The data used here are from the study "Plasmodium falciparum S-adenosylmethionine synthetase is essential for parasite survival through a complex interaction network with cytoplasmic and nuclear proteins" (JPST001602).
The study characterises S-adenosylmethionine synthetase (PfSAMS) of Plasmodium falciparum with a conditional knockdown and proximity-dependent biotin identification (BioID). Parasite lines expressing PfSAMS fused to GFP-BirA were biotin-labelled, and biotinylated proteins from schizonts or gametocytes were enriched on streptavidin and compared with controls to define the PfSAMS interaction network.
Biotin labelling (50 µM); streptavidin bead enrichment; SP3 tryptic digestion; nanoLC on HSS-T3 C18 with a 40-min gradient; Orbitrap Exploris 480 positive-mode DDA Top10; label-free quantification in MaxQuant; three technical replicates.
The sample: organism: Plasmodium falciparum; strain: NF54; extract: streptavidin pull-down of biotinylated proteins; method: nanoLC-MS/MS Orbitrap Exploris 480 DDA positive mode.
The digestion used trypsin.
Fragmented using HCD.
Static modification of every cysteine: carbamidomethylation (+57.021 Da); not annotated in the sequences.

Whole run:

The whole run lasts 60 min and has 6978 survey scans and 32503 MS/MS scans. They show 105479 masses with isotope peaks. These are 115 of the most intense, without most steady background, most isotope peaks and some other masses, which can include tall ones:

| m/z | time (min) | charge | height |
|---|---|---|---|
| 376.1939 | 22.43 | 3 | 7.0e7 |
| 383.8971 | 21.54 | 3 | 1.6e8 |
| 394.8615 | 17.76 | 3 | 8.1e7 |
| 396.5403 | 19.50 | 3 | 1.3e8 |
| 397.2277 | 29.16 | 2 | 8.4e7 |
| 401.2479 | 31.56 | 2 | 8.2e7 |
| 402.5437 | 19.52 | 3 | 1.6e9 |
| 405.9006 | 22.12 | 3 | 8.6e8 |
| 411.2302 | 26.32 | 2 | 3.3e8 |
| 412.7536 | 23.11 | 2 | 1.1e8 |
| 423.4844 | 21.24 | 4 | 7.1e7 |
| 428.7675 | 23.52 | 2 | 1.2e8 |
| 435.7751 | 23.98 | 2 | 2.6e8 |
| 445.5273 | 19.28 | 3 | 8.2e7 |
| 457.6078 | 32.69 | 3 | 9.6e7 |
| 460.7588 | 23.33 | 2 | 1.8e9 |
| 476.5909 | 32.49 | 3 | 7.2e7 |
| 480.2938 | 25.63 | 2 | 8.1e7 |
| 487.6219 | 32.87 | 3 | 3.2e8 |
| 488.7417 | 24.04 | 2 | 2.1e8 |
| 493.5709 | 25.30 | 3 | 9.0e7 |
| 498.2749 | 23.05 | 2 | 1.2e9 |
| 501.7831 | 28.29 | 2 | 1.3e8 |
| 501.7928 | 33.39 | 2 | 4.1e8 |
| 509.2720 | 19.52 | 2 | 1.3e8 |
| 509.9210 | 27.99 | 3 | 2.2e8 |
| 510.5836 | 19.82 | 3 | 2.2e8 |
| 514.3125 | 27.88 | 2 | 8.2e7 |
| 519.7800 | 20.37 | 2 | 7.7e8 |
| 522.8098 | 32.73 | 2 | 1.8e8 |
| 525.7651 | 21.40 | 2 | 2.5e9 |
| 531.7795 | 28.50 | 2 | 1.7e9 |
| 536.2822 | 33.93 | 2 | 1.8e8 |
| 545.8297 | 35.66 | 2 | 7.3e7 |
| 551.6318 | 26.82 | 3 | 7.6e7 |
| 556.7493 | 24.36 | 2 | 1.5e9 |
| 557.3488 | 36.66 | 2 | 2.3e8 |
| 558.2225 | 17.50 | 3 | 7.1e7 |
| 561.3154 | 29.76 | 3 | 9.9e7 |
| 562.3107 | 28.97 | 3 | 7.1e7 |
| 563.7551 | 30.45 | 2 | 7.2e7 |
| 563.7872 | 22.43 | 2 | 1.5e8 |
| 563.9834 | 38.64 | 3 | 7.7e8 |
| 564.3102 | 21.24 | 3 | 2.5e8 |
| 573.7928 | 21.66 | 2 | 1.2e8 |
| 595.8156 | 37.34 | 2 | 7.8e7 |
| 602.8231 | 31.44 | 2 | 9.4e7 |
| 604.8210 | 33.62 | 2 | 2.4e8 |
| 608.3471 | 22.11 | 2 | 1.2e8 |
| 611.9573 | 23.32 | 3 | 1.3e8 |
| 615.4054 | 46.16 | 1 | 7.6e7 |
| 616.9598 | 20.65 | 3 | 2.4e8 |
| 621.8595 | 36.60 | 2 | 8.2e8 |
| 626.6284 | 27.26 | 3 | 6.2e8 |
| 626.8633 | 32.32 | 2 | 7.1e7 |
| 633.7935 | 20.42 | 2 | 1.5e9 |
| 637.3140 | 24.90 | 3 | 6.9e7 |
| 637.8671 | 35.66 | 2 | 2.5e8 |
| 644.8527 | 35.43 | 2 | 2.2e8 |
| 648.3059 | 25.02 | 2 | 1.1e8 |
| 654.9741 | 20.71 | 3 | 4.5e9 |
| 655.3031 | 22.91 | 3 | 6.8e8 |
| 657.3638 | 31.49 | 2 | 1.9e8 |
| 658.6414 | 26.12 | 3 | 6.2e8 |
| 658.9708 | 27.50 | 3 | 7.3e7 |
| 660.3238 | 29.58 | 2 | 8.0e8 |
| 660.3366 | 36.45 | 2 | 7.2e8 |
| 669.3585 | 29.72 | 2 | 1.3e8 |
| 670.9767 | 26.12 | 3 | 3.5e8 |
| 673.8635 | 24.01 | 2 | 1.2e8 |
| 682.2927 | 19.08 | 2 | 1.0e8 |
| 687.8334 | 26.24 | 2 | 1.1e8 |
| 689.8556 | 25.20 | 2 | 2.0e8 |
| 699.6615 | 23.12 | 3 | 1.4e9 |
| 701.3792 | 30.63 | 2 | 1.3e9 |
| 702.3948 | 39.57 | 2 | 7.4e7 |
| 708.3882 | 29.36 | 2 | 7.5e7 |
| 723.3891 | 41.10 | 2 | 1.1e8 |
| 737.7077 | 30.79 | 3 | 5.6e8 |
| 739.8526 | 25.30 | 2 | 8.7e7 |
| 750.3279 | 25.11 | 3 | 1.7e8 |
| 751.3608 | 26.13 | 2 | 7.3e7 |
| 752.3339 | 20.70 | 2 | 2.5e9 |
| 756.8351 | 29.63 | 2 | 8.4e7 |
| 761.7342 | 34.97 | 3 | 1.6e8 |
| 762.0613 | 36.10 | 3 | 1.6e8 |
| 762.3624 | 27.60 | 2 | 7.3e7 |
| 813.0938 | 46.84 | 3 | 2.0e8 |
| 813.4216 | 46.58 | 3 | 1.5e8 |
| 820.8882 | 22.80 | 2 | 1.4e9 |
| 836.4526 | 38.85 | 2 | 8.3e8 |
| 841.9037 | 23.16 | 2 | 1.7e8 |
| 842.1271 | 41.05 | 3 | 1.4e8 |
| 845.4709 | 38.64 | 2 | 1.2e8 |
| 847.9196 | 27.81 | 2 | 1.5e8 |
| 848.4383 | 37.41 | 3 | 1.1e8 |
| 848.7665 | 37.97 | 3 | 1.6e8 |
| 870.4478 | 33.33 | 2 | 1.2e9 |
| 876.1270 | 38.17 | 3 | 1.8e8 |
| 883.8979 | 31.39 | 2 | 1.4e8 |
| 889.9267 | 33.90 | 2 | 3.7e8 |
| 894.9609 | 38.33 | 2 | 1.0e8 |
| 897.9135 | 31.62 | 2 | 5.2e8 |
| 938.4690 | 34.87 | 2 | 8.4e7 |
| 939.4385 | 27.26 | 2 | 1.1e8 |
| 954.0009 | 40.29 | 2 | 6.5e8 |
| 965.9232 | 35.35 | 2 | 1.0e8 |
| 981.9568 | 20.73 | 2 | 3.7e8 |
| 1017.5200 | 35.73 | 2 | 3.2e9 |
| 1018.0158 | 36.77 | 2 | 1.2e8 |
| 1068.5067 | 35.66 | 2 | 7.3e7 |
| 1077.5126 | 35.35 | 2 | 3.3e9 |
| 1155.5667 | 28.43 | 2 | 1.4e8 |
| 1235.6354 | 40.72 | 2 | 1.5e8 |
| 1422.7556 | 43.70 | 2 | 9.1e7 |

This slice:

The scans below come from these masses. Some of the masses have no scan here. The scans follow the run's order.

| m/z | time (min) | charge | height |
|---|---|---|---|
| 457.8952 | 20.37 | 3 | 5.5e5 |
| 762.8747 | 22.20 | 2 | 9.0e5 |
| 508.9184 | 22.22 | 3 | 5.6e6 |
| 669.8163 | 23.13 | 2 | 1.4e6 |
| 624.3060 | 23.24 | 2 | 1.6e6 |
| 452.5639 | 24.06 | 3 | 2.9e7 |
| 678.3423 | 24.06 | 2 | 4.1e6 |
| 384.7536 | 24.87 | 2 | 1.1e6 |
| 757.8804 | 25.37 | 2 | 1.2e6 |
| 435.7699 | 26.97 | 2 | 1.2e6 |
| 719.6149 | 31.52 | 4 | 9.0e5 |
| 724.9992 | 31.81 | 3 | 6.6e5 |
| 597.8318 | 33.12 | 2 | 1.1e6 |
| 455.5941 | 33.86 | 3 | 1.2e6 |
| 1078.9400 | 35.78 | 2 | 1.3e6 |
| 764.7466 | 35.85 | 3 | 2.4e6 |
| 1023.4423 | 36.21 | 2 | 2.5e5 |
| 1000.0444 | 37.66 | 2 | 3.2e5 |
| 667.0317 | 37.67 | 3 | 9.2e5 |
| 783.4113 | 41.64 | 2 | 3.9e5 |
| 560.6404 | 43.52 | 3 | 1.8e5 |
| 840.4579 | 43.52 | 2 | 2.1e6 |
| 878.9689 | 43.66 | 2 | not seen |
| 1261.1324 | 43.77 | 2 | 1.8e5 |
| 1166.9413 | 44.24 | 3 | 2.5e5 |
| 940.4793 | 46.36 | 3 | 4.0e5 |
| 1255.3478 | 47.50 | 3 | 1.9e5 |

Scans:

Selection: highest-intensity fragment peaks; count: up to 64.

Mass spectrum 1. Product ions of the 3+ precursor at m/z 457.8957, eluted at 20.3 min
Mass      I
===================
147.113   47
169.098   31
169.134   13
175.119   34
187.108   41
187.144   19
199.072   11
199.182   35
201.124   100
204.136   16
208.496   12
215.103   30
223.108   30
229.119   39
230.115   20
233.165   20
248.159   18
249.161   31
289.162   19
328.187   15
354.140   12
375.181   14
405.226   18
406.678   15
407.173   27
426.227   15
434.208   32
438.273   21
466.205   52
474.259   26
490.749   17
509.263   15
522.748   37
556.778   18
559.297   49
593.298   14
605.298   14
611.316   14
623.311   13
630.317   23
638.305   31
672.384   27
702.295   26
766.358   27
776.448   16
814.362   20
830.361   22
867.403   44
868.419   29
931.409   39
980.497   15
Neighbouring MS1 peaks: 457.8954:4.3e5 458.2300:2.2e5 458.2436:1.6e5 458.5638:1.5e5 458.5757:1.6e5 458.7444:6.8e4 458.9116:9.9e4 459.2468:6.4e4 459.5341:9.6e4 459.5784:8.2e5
Assigned peaks: 466.205 = y7++, 867.403 = y7-CH4SO, 187.108 = a2, 931.409 = y7, 522.748 = y8++, 175.119 = y1, 434.208 = y7-CH4SO++, 638.305 = y5-CH4SO, 215.103 = b2, 766.358 = y6-CH4SO, 407.173 = y6-NH3++, 702.295 = y5, 830.361 = y6, 289.162 = y2, 490.749 = y8-CH4SO++, 406.678 = y6-H2O++, 328.187 = b3, 980.497 = y8-CH4SO
Leading candidate: VDILTQEM(ox)HNR (firm)

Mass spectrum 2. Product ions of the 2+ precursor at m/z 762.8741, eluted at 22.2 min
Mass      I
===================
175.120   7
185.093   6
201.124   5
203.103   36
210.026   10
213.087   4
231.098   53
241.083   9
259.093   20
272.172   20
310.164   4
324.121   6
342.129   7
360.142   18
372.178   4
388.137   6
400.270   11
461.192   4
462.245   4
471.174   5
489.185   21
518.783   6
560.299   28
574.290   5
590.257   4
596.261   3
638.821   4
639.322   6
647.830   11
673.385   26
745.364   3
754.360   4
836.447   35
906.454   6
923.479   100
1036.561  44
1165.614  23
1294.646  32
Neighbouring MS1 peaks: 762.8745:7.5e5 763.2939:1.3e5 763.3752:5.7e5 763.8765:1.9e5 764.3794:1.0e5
Assigned peaks: 923.479 = y7, 231.098 = b2, 1036.561 = y8, 203.103 = a2, 836.447 = y6, 1294.646 = y10, 560.299 = y4, 673.385 = y5, 1165.614 = y9, 489.185 = b4, 272.172 = y2, 259.093 = int. EE, 360.142 = b3, 647.830 = y10++, 400.270 = y3, 241.083 = int. EE-H2O, 342.129 = b3-H2O, 175.120 = y1, 518.783 = y8++, 639.322 = y10-NH3++, 906.454 = y7-NH3, 388.137 = int. EEE, 471.174 = b4-H2O, 201.124 = int. LS, 372.178 = int. EEL, 754.360 = prec-NH3++, 213.087 = b2-H2O, 462.245 = y7++, 638.821 = y10-H2O++, 461.192 = a4
Leading candidate: TEEELSYICKPR (firm)

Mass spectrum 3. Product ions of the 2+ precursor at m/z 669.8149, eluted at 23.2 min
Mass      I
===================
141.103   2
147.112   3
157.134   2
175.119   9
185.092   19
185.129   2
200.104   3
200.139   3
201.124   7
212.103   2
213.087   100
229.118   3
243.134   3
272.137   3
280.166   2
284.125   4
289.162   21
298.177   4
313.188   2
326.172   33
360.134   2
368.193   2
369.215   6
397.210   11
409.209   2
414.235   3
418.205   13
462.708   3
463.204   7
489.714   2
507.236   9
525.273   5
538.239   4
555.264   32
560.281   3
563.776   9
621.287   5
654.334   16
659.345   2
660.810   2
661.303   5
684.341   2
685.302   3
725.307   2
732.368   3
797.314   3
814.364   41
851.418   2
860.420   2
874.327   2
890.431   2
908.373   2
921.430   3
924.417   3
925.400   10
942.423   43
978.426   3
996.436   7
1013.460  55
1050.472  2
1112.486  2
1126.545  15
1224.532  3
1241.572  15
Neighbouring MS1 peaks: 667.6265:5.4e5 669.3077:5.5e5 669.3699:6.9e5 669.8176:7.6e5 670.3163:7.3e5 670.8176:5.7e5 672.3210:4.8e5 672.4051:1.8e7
Assigned peaks: 213.087 = b2, 1013.460 = y8, 942.423 = y7, 814.364 = y6, 326.172 = b3, 555.264 = y4, 289.162 = y2, 185.092 = a2, 654.334 = y5, 1241.572 = y10, 1126.545 = y9, 418.205 = y3, 397.210 = b4, 925.400 = y7-NH3, 563.776 = y9++, 507.236 = y8++, 175.119 = y1, 996.436 = y8-NH3, 201.124 = int. DI-CO, 463.204 = y7-NH3++, 369.215 = a4, 661.303 = prec-NH3++, 621.287 = y10++, 525.273 = b5, 298.177 = a3, 538.239 = y4-NH3, 200.104 = int. AQ, 685.302 = b6, 462.708 = y7-H2O++, 229.118 = int. DI, 924.417 = y7-H2O, 272.137 = y2-NH3, 921.430 = b8, 1050.472 = b9, 313.188 = int. IAQ, 360.134 = int. AQC, 157.134 = int. IA-CO, 185.129 = int. IA, 660.810 = prec-H2O++
Leading candidate: PDIAQCVHENR (firm)

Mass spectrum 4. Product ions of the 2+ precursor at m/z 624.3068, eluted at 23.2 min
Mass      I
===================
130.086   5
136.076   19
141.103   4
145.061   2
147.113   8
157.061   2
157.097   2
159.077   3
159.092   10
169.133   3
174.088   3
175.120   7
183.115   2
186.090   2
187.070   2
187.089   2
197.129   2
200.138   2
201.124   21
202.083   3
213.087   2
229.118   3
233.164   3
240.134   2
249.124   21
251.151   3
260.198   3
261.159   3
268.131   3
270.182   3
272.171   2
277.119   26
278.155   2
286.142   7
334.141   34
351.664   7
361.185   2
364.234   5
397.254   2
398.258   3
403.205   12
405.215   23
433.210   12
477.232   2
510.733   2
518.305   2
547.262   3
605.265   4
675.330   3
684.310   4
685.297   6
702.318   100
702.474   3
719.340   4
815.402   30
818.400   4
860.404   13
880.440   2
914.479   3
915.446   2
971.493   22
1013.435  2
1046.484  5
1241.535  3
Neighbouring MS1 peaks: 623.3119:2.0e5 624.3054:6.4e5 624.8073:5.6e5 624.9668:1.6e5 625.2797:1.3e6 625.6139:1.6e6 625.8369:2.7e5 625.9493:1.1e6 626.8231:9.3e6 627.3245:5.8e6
Assigned peaks: 702.318 = y6, 334.141 = b3, 815.402 = y7, 277.119 = b2, 405.215 = a4, 971.493 = y9, 249.124 = a2, 403.205 = y3, 433.210 = b4, 175.120 = y1, 286.142 = int. EGV, 351.664 = y6++, 685.297 = y6-NH3, 605.265 = y5, 684.310 = y6-H2O, 270.182 = int. GVI, 914.479 = y8, 159.077 = int. EG-CO, 268.131 = int. EGV-H2O, 187.070 = int. EG, 157.097 = int. GV
Leading candidate: FEGVIPSDNNR (firm)
Probable co-eluting peptide: NSWGQQWGER, charge 2, m/z 624.28; its peaks: 202.083 = b2, 361.185 = y3, 547.262 = y4, 860.404 = y7, 1046.484 = y8

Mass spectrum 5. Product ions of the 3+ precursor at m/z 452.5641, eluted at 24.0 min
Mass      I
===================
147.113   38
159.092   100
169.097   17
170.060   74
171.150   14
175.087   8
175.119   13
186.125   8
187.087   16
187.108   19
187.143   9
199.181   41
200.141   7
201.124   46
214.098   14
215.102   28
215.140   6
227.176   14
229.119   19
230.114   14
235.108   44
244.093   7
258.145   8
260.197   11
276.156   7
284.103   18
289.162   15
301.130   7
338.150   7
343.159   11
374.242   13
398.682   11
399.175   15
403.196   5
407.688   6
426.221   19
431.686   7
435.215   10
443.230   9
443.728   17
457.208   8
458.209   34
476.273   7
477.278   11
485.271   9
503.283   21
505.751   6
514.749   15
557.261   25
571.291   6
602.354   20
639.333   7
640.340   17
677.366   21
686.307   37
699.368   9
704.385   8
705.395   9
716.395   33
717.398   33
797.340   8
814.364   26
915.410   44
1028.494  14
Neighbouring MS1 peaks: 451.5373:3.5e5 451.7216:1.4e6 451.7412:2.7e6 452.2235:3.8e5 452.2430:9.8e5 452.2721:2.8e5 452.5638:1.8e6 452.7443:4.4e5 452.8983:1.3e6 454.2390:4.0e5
Relative to scan 1, this peptide measures about 15.99 Da lighter. The peaks in common include scan 1's b2, y1 and y2. Shifted by that mass, divided by the ion's charge: that scan's y5 to 686.307, y6 to 814.364, y7 to 915.410, y7++ to 458.209, y8++ to 514.749.
Assigned peaks: 915.410 = y7, 686.307 = y5, 458.209 = y7++, 215.102 = b2, 814.364 = y6, 557.261 = y4, 426.221 = y3, 187.108 = a2, 399.175 = y6-NH3++, 514.749 = y8++, 289.162 = y2, 1028.494 = y8, 175.119 = y1, 398.682 = y6-H2O++, 797.340 = y6-NH3, 407.688 = y6++, 571.291 = y9++, 505.751 = y8-H2O++
Leading candidate: VDILTQEMHNR (firm)

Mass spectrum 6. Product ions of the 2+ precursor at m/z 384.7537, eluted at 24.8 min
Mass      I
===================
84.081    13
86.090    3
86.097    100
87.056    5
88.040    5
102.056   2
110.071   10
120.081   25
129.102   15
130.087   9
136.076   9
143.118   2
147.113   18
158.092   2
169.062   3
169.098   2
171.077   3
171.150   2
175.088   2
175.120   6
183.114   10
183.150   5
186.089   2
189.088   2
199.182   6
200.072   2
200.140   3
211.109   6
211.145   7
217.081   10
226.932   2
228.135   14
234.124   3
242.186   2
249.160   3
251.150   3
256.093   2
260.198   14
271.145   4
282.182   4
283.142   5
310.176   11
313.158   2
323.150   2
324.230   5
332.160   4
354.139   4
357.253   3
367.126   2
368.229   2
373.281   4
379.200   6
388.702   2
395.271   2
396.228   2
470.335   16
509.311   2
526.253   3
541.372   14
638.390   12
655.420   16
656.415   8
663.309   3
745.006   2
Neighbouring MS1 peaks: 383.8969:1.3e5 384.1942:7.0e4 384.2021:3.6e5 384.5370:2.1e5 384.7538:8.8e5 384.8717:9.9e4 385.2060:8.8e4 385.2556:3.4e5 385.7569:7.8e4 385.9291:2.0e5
Assigned peaks: 86.097 = imm(L/I), 147.113 = y1, 655.420 = y6, 470.335 = y4, 129.102 = y1-H2O, 541.372 = y5, 260.198 = y2, 228.135 = b2, 84.081 = imm(K-NH3), 638.390 = y6-NH3, 130.087 = y1-NH3, 211.145 = int. PI, 211.109 = b2-NH3, 379.200 = b4-NH3, 324.230 = int. PIL, 283.142 = int. NAP, 183.150 = int. PI-CO, 87.056 = imm(N), 282.182 = int. API, 373.281 = y3, 200.140 = a2, 368.229 = a4, 396.228 = b4, 169.098 = int. AP, 158.092 = int. NA-CO, 242.186 = y2-H2O, 186.089 = int. NA, 509.311 = b5
Leading candidate: LNAPILK (firm)

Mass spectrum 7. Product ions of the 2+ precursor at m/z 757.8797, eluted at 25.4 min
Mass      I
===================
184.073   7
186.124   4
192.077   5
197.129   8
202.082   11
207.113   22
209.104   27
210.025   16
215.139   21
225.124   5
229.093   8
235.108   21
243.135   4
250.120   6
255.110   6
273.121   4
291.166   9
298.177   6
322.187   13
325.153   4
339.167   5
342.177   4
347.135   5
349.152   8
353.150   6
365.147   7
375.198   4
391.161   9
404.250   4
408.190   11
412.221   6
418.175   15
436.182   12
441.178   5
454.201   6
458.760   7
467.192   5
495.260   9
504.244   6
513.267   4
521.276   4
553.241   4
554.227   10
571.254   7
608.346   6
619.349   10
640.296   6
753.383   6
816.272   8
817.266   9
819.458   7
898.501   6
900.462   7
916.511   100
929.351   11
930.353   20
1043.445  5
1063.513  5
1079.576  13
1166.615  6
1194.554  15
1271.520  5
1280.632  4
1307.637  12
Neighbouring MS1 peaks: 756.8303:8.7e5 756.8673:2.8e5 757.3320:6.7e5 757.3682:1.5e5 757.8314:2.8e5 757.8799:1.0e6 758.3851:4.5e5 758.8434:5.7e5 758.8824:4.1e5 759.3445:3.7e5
Assigned peaks: 916.511 = y9, 207.113 = a2, 235.108 = b2, 418.175 = b4-H2O, 1079.576 = y10, 436.182 = b4, 408.190 = a4, 619.349 = y6, 291.166 = y3, 349.152 = b3, 458.760 = y9++, 365.147 = int. NSY, 819.458 = y8, 298.177 = int. PSI, 898.501 = y9-H2O, 1166.615 = y11, 255.110 = int. ANS-H2O, 412.221 = int. PSIN, 347.135 = int. NSY-H2O, 404.250 = y4, 273.121 = int. ANS, 513.267 = int. PSINT, 1280.632 = y12, 186.124 = y2-H2O
Leading candidate: YANSYPSINTISGK (firm)

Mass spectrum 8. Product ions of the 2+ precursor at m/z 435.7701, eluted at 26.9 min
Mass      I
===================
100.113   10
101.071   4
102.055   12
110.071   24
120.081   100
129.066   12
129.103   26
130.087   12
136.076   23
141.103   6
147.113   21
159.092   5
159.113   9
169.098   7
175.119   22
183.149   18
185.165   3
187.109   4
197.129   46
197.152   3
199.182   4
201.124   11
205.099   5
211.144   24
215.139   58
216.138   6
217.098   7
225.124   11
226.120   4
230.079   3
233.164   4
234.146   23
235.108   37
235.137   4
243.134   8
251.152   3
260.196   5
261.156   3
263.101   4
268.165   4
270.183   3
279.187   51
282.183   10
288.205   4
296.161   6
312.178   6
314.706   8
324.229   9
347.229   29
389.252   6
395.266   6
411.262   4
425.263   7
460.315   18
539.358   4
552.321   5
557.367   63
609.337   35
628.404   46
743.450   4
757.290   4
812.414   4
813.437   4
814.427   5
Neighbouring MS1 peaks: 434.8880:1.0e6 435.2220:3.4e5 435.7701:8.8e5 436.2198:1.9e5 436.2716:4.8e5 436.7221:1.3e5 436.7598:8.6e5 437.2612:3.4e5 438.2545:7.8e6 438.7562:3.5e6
Assigned peaks: 557.367 = y5, 215.139 = a2, 279.187 = y5++, 628.404 = y6, 347.229 = y3, 129.103 = y1-H2O, 211.144 = int. PL, 234.146 = y2, 147.113 = y1, 183.149 = int. PL-CO, 460.315 = y4, 130.087 = y1-NH3, 102.055 = a1, 201.124 = int. LS, 225.124 = b2-H2O, 282.183 = int. IAP, 324.229 = int. PLL, 243.134 = b2, 314.706 = y6++, 169.098 = int. AP, 141.103 = int. AP-CO, 296.161 = b3-H2O, 216.138 = y2-H2O, 395.266 = int. IAPL, 539.358 = y5-H2O, 411.262 = int. PLLS, 270.183 = y5-H2O++
Leading candidate: EIAPLLSK (firm)

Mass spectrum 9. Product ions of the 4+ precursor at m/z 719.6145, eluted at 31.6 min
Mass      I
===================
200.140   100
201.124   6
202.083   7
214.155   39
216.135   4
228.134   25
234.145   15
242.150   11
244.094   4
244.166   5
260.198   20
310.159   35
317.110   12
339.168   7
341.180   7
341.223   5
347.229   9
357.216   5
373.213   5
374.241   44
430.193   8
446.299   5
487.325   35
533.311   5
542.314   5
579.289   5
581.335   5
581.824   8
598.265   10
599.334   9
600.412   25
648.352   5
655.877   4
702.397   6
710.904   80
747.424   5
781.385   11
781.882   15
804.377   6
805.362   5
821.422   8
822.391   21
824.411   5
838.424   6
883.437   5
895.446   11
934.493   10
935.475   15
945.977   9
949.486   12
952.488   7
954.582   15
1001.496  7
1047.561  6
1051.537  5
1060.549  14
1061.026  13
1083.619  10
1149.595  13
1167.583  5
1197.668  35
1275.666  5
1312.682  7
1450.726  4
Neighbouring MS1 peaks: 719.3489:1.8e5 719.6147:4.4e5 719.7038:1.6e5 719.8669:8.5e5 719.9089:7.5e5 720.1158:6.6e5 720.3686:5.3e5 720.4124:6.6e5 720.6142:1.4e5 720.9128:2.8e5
Assigned peaks: 200.140 = a2, 228.134 = b2, 234.145 = y2, 1060.549 = y19++, 1149.595 = y11, 949.486 = y9, 317.110 = int. SND, 895.446 = y16++, 347.229 = y3, 945.977 = y17++, 430.193 = int. LSND, 1001.496 = y18-NH3++, 1312.682 = y12, 341.180 = int. PDK, 838.424 = y15-NH3++, 1051.537 = y19-H2O++, 747.424 = y7, 883.437 = y24+++, 1167.583 = y21++, 648.352 = y6, 341.223 = b3, 446.299 = y4, 216.135 = y2-H2O
Leading candidate: NILSNDVTQTPDKHYSISDVSDVLSK (firm)

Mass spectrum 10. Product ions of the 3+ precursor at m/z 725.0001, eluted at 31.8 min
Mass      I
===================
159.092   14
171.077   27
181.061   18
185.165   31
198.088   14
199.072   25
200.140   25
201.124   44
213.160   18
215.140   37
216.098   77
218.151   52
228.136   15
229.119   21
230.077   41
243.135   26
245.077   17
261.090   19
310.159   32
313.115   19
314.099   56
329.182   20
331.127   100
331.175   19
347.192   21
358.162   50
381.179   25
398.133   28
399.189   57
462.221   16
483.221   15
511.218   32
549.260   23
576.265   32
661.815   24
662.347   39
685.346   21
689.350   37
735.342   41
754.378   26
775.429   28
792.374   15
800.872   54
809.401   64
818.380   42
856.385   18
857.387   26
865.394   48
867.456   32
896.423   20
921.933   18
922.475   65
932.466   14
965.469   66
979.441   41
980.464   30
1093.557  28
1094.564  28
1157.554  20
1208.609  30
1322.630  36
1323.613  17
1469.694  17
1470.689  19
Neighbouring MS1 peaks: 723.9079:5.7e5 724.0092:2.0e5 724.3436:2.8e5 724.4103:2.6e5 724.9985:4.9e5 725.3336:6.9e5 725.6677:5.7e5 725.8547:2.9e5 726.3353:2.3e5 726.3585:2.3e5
Assigned peaks: 331.127 = b3, 216.098 = b2, 965.469 = y8, 314.099 = b3-NH3, 800.872 = y13++, 218.151 = y2, 358.162 = int. DLE, 865.394 = y14++, 201.124 = y2-NH3, 818.380 = y7, 230.077 = int. ND, 735.342 = y12++, 979.441 = y16++, 689.350 = y6, 215.140 = int. LE-CO, 1322.630 = y11, 576.265 = y5, 1094.564 = y9 M+1, 1093.557 = y9, 243.135 = int. LE, 199.072 = b2-NH3, 200.140 = y2-H2O, 661.815 = y11++, 229.119 = int. DL, 347.192 = y3, 329.182 = y3-H2O, 1470.689 = y12 M+1, 261.090 = int. EM, 313.115 = b3-H2O, 856.385 = b14++, 921.933 = y15++, 245.077 = int. DE, 1469.694 = y12, 462.221 = y4, 228.136 = int. LN, 198.088 = b2-H2O
Leading candidate: TNDLEMFNDKFELNDEAK (firm)

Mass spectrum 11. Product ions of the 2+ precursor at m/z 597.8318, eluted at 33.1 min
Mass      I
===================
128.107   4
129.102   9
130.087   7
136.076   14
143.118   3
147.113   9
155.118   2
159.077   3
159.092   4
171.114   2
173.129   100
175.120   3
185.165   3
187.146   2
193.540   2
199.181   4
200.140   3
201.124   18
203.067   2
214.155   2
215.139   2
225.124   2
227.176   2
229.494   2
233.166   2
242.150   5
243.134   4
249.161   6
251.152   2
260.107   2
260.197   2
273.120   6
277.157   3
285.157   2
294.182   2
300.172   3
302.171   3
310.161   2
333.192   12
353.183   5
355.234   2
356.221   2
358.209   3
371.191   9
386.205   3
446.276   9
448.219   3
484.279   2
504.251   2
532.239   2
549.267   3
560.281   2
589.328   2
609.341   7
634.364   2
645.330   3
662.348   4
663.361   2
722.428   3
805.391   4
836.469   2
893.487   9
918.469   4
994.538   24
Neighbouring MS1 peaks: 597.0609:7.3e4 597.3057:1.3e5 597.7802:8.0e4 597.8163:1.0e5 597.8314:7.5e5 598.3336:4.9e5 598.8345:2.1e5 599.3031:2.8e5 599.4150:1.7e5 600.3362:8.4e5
Assigned peaks: 173.129 = a2, 994.538 = y8, 201.124 = b2, 136.076 = imm(Y), 333.192 = y2, 147.113 = y1, 446.276 = y3, 893.487 = y7, 129.102 = y1-H2O, 609.341 = y4, 130.087 = y1-NH3, 273.120 = int. TGN, 249.161 = int. IY-CO, 159.092 = imm(W), 386.205 = int. ITGN, 277.157 = int. IY, 159.077 = int. TG, 722.428 = y5, 302.171 = b3, 448.219 = int. GNIY, 300.172 = int. LW, 285.157 = int. GNI, 215.139 = int. IT, 836.469 = y6, 187.146 = int. IT-CO
Leading candidate: SITGNIYLWK (firm)

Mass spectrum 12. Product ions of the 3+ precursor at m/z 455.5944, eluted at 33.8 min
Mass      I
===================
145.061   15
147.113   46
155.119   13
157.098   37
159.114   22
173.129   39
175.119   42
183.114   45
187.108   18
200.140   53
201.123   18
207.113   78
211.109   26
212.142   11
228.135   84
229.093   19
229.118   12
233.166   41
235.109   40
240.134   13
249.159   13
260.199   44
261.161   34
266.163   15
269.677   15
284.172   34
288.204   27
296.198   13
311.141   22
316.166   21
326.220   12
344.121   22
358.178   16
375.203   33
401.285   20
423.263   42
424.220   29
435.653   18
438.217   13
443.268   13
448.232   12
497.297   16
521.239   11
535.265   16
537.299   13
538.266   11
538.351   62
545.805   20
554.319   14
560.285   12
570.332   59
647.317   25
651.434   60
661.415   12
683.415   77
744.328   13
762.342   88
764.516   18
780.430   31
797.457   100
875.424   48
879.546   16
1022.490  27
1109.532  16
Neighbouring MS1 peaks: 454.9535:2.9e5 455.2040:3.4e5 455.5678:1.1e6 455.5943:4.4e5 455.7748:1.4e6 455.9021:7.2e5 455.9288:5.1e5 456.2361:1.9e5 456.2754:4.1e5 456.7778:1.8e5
Assigned peaks: 538.351 = y4, 651.434 = y5, 175.119 = y1, 261.161 = y4-NH3++, 288.204 = y2, 344.121 = int. NND, 545.805 = y9-NH3++, 401.285 = y3, 764.516 = y6, 879.546 = y7, 497.297 = y8++, 269.677 = y4++, 145.061 = b2, 554.319 = y9++, 240.134 = b3-H2O, 326.220 = y5++
Leading candidate: GSLNNDIIHLLR (firm)
Probable co-eluting peptide: GVVSFIDSFEHK, charge 3, m/z 455.57; its peaks: 147.113 = y1, 157.098 = b2, 284.172 = y2, 560.285 = y4, 647.317 = y5, 762.342 = y6, 875.424 = y7, 1109.532 = y9

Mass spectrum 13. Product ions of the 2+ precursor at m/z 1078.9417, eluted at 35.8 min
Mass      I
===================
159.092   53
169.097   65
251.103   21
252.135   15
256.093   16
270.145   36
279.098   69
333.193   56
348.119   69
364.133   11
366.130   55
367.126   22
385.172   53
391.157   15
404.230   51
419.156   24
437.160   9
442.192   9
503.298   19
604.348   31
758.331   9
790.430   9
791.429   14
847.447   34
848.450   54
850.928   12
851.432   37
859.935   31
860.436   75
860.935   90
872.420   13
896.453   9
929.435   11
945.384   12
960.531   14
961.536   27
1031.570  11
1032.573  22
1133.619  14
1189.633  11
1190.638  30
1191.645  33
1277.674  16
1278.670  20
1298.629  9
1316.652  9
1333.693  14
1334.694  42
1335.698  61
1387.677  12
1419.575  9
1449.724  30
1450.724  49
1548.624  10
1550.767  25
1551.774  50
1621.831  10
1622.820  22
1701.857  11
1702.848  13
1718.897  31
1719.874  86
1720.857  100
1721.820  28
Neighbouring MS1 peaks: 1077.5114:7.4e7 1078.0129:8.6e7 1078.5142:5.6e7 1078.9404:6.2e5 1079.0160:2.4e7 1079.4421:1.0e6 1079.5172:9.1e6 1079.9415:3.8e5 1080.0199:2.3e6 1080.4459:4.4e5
Assigned peaks: 945.384 = y7, 364.133 = b3-H2O, 1548.624 = y12, 1419.575 = y11
Leading candidate: MSYVQEDMDISNCFFDR (tentative)
Probable co-eluting peptide: YDSAPATDGSGTALGWTVAWK, charge 2, m/z 1077.51; its peaks: 279.098 = b2, 333.193 = y2, 366.130 = b3, 404.230 = y3, 503.298 = y4, 604.348 = y5, 790.430 = y6, 847.447 = y7, 960.531 = y8, 1031.570 = y9, 1189.633 = y11, 1333.693 = y13

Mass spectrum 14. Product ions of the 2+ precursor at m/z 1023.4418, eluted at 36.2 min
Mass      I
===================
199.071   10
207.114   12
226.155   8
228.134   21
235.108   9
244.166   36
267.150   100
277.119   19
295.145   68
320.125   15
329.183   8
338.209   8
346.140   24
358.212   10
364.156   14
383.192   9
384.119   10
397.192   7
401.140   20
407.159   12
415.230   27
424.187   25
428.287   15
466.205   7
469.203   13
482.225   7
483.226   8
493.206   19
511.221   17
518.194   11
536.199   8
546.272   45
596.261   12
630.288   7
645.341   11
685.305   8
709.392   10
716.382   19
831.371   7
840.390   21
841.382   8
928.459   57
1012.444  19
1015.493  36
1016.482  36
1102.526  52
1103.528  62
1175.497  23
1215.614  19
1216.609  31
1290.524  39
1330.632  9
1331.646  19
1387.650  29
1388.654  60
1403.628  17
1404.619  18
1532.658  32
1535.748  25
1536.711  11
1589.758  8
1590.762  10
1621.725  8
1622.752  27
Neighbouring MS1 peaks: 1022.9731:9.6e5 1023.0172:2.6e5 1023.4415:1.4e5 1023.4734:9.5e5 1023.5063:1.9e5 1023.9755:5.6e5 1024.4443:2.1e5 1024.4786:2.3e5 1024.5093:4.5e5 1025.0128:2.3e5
Assigned peaks: 1290.524 = y10, 1532.658 = y12, 1175.497 = y9, 840.390 = y6, 401.140 = b4, 1012.444 = y8, 1403.628 = y11, 596.261 = y4, 384.119 = b4-NH3, 482.225 = y3
Leading candidate: NGNDIEIDYGDMINCFR (good)

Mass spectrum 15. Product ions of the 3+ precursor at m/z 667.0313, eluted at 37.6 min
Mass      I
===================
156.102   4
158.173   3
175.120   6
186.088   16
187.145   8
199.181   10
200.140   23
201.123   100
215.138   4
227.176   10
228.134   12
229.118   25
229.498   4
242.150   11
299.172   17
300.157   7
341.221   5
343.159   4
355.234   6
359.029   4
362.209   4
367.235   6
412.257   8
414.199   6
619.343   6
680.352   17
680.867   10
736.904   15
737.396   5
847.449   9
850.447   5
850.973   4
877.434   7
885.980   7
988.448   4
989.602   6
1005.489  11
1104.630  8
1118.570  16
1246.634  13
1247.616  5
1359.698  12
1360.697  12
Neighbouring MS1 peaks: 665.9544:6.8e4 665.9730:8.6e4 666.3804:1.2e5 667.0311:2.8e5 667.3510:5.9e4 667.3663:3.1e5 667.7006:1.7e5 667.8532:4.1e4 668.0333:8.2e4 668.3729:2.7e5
Assigned peaks: 201.123 = a2, 229.118 = b2, 200.140 = int. NL-CO, 299.172 = int. IAN, 680.352 = y11++, 1118.570 = y9, 186.088 = int. AN, 736.904 = y12++, 1246.634 = y10, 1360.697 = y11 M+1, 1359.698 = y11, 228.134 = int. NL, 242.150 = int. LQ, 1005.489 = y8, 199.181 = int. LI-CO, 227.176 = int. LI, 1104.630 = b10-H2O, 412.257 = int. IANL, 885.980 = y15++, 877.434 = y7, 300.157 = b3, 414.199 = b4, 355.234 = int. ILQ, 619.343 = y5, 341.221 = int. NLI, 362.209 = y3, 988.448 = y8-NH3
Leading candidate: DIANLILQLQEEKENTK (firm)

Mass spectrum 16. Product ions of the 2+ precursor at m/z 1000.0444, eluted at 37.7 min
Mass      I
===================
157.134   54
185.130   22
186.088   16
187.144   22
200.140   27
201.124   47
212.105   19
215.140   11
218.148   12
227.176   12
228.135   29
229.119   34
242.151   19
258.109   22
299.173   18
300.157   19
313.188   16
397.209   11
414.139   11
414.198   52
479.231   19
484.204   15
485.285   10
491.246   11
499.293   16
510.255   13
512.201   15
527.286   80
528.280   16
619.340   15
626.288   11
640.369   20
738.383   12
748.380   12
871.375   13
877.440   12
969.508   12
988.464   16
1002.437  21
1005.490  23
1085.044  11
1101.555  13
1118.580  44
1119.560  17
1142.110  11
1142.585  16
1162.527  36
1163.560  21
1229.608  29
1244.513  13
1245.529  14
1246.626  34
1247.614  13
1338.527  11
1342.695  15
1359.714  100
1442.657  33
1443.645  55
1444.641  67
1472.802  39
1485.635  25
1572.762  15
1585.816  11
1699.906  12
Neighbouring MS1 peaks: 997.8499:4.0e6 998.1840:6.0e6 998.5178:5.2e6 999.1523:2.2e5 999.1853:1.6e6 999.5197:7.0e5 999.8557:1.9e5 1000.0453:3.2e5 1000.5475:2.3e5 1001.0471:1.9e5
Same neutral mass as scan 15, at another charge and at about the same time. Recurring here: that scan's b3, b4, y5, y7, y8, y9, y10 and y11.
Assigned peaks: 1359.714 = y11, 527.286 = b5, 157.134 = int. IA-CO, 414.198 = b4, 201.124 = a2, 1118.580 = y9, 1472.802 = y12, 229.119 = b2, 1246.626 = y10, 228.135 = int. NL, 1229.608 = y10-NH3, 200.140 = int. NL-CO, 1005.490 = y8, 185.130 = int. IA, 258.109 = int. QE, 640.369 = b6, 300.157 = b3, 242.151 = int. LQ, 299.173 = int. IAN, 988.464 = y8-NH3, 186.088 = int. AN, 619.340 = y5, 1342.695 = y11-NH3, 1101.555 = y9-NH3, 510.255 = b5-NH3, 227.176 = int. LI, 877.440 = y7, 748.380 = y6, 1699.906 = y14, 491.246 = y4
Leading candidate: DIANLILQLQEEKENTK (firm)

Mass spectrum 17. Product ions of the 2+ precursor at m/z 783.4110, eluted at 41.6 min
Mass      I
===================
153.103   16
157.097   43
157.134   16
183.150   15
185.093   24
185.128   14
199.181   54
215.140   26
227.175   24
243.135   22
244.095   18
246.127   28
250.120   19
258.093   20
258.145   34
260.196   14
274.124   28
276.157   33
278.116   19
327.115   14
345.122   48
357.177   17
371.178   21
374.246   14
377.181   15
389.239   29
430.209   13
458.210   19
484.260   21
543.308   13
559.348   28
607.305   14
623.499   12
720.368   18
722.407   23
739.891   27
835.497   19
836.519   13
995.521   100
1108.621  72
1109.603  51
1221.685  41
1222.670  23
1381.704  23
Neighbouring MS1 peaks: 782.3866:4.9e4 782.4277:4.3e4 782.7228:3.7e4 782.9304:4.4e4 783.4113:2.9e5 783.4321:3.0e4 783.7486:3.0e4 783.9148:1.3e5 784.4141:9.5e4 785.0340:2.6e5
Assigned peaks: 995.521 = y8, 1108.621 = y9, 199.181 = int. LL-CO, 345.122 = b3, 157.097 = a2, 1221.685 = y10, 258.145 = y2-H2O, 276.157 = y2, 389.239 = y3, 274.124 = int. CL, 246.127 = int. CL-CO, 559.348 = y5, 739.891 = y12++, 215.140 = int. IE-CO, 185.093 = b2, 227.175 = int. LL, 722.407 = y6, 1381.704 = y11, 243.135 = int. IE, 484.260 = int. PCLL, 371.178 = int. PCL, 258.093 = int. PC, 458.210 = b4, 835.497 = y7, 327.115 = b3-H2O, 430.209 = a4
Leading candidate: SPCLLCLYGLIEK (firm)

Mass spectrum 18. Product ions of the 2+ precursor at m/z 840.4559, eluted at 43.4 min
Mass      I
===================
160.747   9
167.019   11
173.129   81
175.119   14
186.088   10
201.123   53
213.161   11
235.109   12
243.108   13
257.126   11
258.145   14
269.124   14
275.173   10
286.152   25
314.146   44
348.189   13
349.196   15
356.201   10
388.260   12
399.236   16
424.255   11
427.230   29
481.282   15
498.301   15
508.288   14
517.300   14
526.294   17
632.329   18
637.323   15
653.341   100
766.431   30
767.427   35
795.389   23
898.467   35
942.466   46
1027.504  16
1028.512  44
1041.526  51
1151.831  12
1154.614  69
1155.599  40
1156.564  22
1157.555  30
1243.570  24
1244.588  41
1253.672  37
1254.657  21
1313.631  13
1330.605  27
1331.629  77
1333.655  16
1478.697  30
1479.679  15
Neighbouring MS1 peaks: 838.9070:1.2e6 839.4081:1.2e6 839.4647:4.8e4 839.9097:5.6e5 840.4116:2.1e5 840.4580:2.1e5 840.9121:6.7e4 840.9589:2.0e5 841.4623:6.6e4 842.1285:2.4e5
Assigned peaks: 1154.614 = y9, 1041.526 = y8, 942.466 = y7, 314.146 = b5, 1253.672 = y10, 767.427 = y14-H2O++, 427.230 = b6, 286.152 = a5, 795.389 = y6, 632.329 = y5, 526.294 = b7, 399.236 = a6, 498.301 = a7, 517.300 = y4, 508.288 = b7-H2O, 258.145 = y2-NH3, 243.108 = b4, 388.260 = y3, 257.126 = int. AGGA, 186.088 = b3, 275.173 = y2
Leading candidate: GAGGALVLVFYDELQK (firm)

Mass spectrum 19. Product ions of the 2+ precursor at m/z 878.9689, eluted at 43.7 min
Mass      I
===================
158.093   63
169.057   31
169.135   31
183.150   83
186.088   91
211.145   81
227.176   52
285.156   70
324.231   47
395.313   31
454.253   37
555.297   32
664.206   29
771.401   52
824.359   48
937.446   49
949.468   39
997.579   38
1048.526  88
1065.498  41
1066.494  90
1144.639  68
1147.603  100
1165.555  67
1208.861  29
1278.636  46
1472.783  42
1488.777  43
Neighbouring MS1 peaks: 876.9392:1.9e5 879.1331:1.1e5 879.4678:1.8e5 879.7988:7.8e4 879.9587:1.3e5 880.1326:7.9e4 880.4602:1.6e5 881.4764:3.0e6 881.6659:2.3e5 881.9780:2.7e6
Assigned peaks: 186.088 = b2, 285.156 = b3, 1144.639 = y9, 158.093 = a2, 771.401 = y6, 1472.783 = y12, 997.579 = y8
Leading candidate: NAVNDVFLLYNAIYK (good)

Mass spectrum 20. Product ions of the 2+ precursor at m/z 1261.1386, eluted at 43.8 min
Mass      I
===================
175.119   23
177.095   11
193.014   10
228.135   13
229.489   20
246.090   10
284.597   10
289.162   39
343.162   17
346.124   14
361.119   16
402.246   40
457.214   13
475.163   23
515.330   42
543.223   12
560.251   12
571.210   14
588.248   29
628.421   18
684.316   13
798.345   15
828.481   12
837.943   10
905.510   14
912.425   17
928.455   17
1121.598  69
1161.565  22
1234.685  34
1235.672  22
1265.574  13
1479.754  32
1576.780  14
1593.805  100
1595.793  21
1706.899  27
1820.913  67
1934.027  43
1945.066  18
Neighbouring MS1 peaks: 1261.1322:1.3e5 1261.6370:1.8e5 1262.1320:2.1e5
Assigned peaks: 1593.805 = y13, 1121.598 = y9, 1820.913 = y15, 1934.027 = y16, 515.330 = y4, 402.246 = y3, 289.162 = y2, 1234.685 = y10, 1479.754 = y12, 588.248 = b5, 1706.899 = y14, 175.119 = y1, 475.163 = b4, 628.421 = y5, 928.455 = b8, 343.162 = int. DNI, 361.119 = b3, 798.345 = b7-NH3, 571.210 = b5-NH3, 1576.780 = y13-NH3, 905.510 = y7, 228.135 = int. NI, 560.251 = a5, 246.090 = b2
Leading candidate: MNDNILNINNMISENYILINR (firm)

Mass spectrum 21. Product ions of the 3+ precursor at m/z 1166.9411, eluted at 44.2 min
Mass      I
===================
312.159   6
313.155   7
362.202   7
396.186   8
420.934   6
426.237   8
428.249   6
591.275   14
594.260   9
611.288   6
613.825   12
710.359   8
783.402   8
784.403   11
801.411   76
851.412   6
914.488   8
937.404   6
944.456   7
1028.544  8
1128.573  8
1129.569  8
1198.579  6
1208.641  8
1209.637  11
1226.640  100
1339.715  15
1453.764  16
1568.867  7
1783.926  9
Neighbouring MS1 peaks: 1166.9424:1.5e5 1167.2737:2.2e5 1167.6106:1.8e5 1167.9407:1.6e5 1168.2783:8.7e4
Assigned peaks: 1226.640 = y11, 801.411 = y7, 1453.764 = y13, 1339.715 = y12, 591.275 = y5, 613.825 = y11++, 1209.637 = y11-H2O M+1, 426.237 = int. NLPT, 1028.544 = y9, 710.359 = b7-NH3, 1129.569 = y10, 1128.573 = b20-NH3++, 783.402 = y7-H2O, 1208.641 = y11-H2O, 396.186 = b4-NH3, 914.488 = y8, 362.202 = y3, 611.288 = b6-NH3, 428.249 = int. SINL
Leading candidate: QIGNSQVEDIDKYLIESINLPTNLPLNDSQK (good)

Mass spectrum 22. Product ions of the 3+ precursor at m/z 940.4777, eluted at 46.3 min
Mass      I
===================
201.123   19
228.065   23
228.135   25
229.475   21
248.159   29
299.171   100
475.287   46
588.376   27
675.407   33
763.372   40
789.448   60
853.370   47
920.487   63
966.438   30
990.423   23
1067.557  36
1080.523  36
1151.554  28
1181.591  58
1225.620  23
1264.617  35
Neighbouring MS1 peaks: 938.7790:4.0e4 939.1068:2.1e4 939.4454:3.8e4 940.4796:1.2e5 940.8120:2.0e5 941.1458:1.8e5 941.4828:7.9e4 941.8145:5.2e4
Assigned peaks: 299.171 = b3, 920.487 = y8, 789.448 = y7, 1181.591 = y10, 475.287 = y4, 763.372 = b13++, 1067.557 = y9, 1264.617 = b11, 675.407 = y6, 248.159 = y2, 1151.554 = b10, 588.376 = y5, 228.135 = int. IN, 201.123 = int. SI
Leading candidate: NAIETQDEHIINFLNFMNSINLTK (firm)

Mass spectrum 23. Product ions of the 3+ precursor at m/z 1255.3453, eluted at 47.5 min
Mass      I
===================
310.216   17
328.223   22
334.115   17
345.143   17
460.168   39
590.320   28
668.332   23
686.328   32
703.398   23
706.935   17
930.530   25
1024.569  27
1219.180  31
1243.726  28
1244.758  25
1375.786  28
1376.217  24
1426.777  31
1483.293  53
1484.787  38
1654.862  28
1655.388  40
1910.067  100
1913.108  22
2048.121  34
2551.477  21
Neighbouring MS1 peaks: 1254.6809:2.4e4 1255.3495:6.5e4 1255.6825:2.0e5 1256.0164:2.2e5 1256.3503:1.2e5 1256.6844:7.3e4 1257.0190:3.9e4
Assigned peaks: 1910.067 = y17, 1483.293 = y26++, 460.168 = int. TEND, 686.328 = b6, 590.320 = y5, 1243.726 = y11, 930.530 = y8, 668.332 = b6-H2O, 703.398 = y6, 328.223 = b3, 310.216 = b3-H2O, 345.143 = int. TEN
Leading candidate: IITENDINTSNIYILHPLNDNISLLNILSQEVK (good)

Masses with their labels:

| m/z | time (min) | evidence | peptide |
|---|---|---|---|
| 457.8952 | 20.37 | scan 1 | VDILTQEM(ox)HNR |
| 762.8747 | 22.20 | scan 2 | TEEELSYICKPR |
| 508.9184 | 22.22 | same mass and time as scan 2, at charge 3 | TEEELSYICKPR |
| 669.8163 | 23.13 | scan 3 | PDIAQCVHENR |
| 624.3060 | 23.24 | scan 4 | FEGVIPSDNNR |
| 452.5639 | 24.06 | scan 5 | VDILTQEMHNR |
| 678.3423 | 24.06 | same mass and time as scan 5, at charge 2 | VDILTQEMHNR |
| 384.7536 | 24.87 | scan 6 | LNAPILK |
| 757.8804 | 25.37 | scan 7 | YANSYPSINTISGK |
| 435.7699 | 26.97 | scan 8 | EIAPLLSK |
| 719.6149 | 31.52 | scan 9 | NILSNDVTQTPDKHYSISDVSDVLSK |
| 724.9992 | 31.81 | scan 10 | TNDLEMFNDKFELNDEAK |
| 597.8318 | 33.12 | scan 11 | SITGNIYLWK |
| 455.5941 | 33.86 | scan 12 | GSLNNDIIHLLR |
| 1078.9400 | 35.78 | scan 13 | MSYVQEDMDISNCFFDR (uncertain) |
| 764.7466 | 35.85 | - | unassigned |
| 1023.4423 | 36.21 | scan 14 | NGNDIEIDYGDMINCFR |
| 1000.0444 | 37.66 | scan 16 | DIANLILQLQEEKENTK |
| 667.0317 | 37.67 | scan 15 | DIANLILQLQEEKENTK |
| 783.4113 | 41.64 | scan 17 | SPCLLCLYGLIEK |
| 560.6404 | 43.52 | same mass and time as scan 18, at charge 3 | GAGGALVLVFYDELQK |
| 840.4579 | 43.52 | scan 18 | GAGGALVLVFYDELQK |
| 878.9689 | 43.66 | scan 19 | NAVNDVFLLYNAIYK |
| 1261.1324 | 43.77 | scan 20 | MNDNILNINNMISENYILINR |
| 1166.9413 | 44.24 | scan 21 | QIGNSQVEDIDKYLIESINLPTNLPLNDSQK |
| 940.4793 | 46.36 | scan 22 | NAIETQDEHIINFLNFMNSINLTK |
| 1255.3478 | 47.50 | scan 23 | IITENDINTSNIYILHPLNDNISLLNILSQEVK |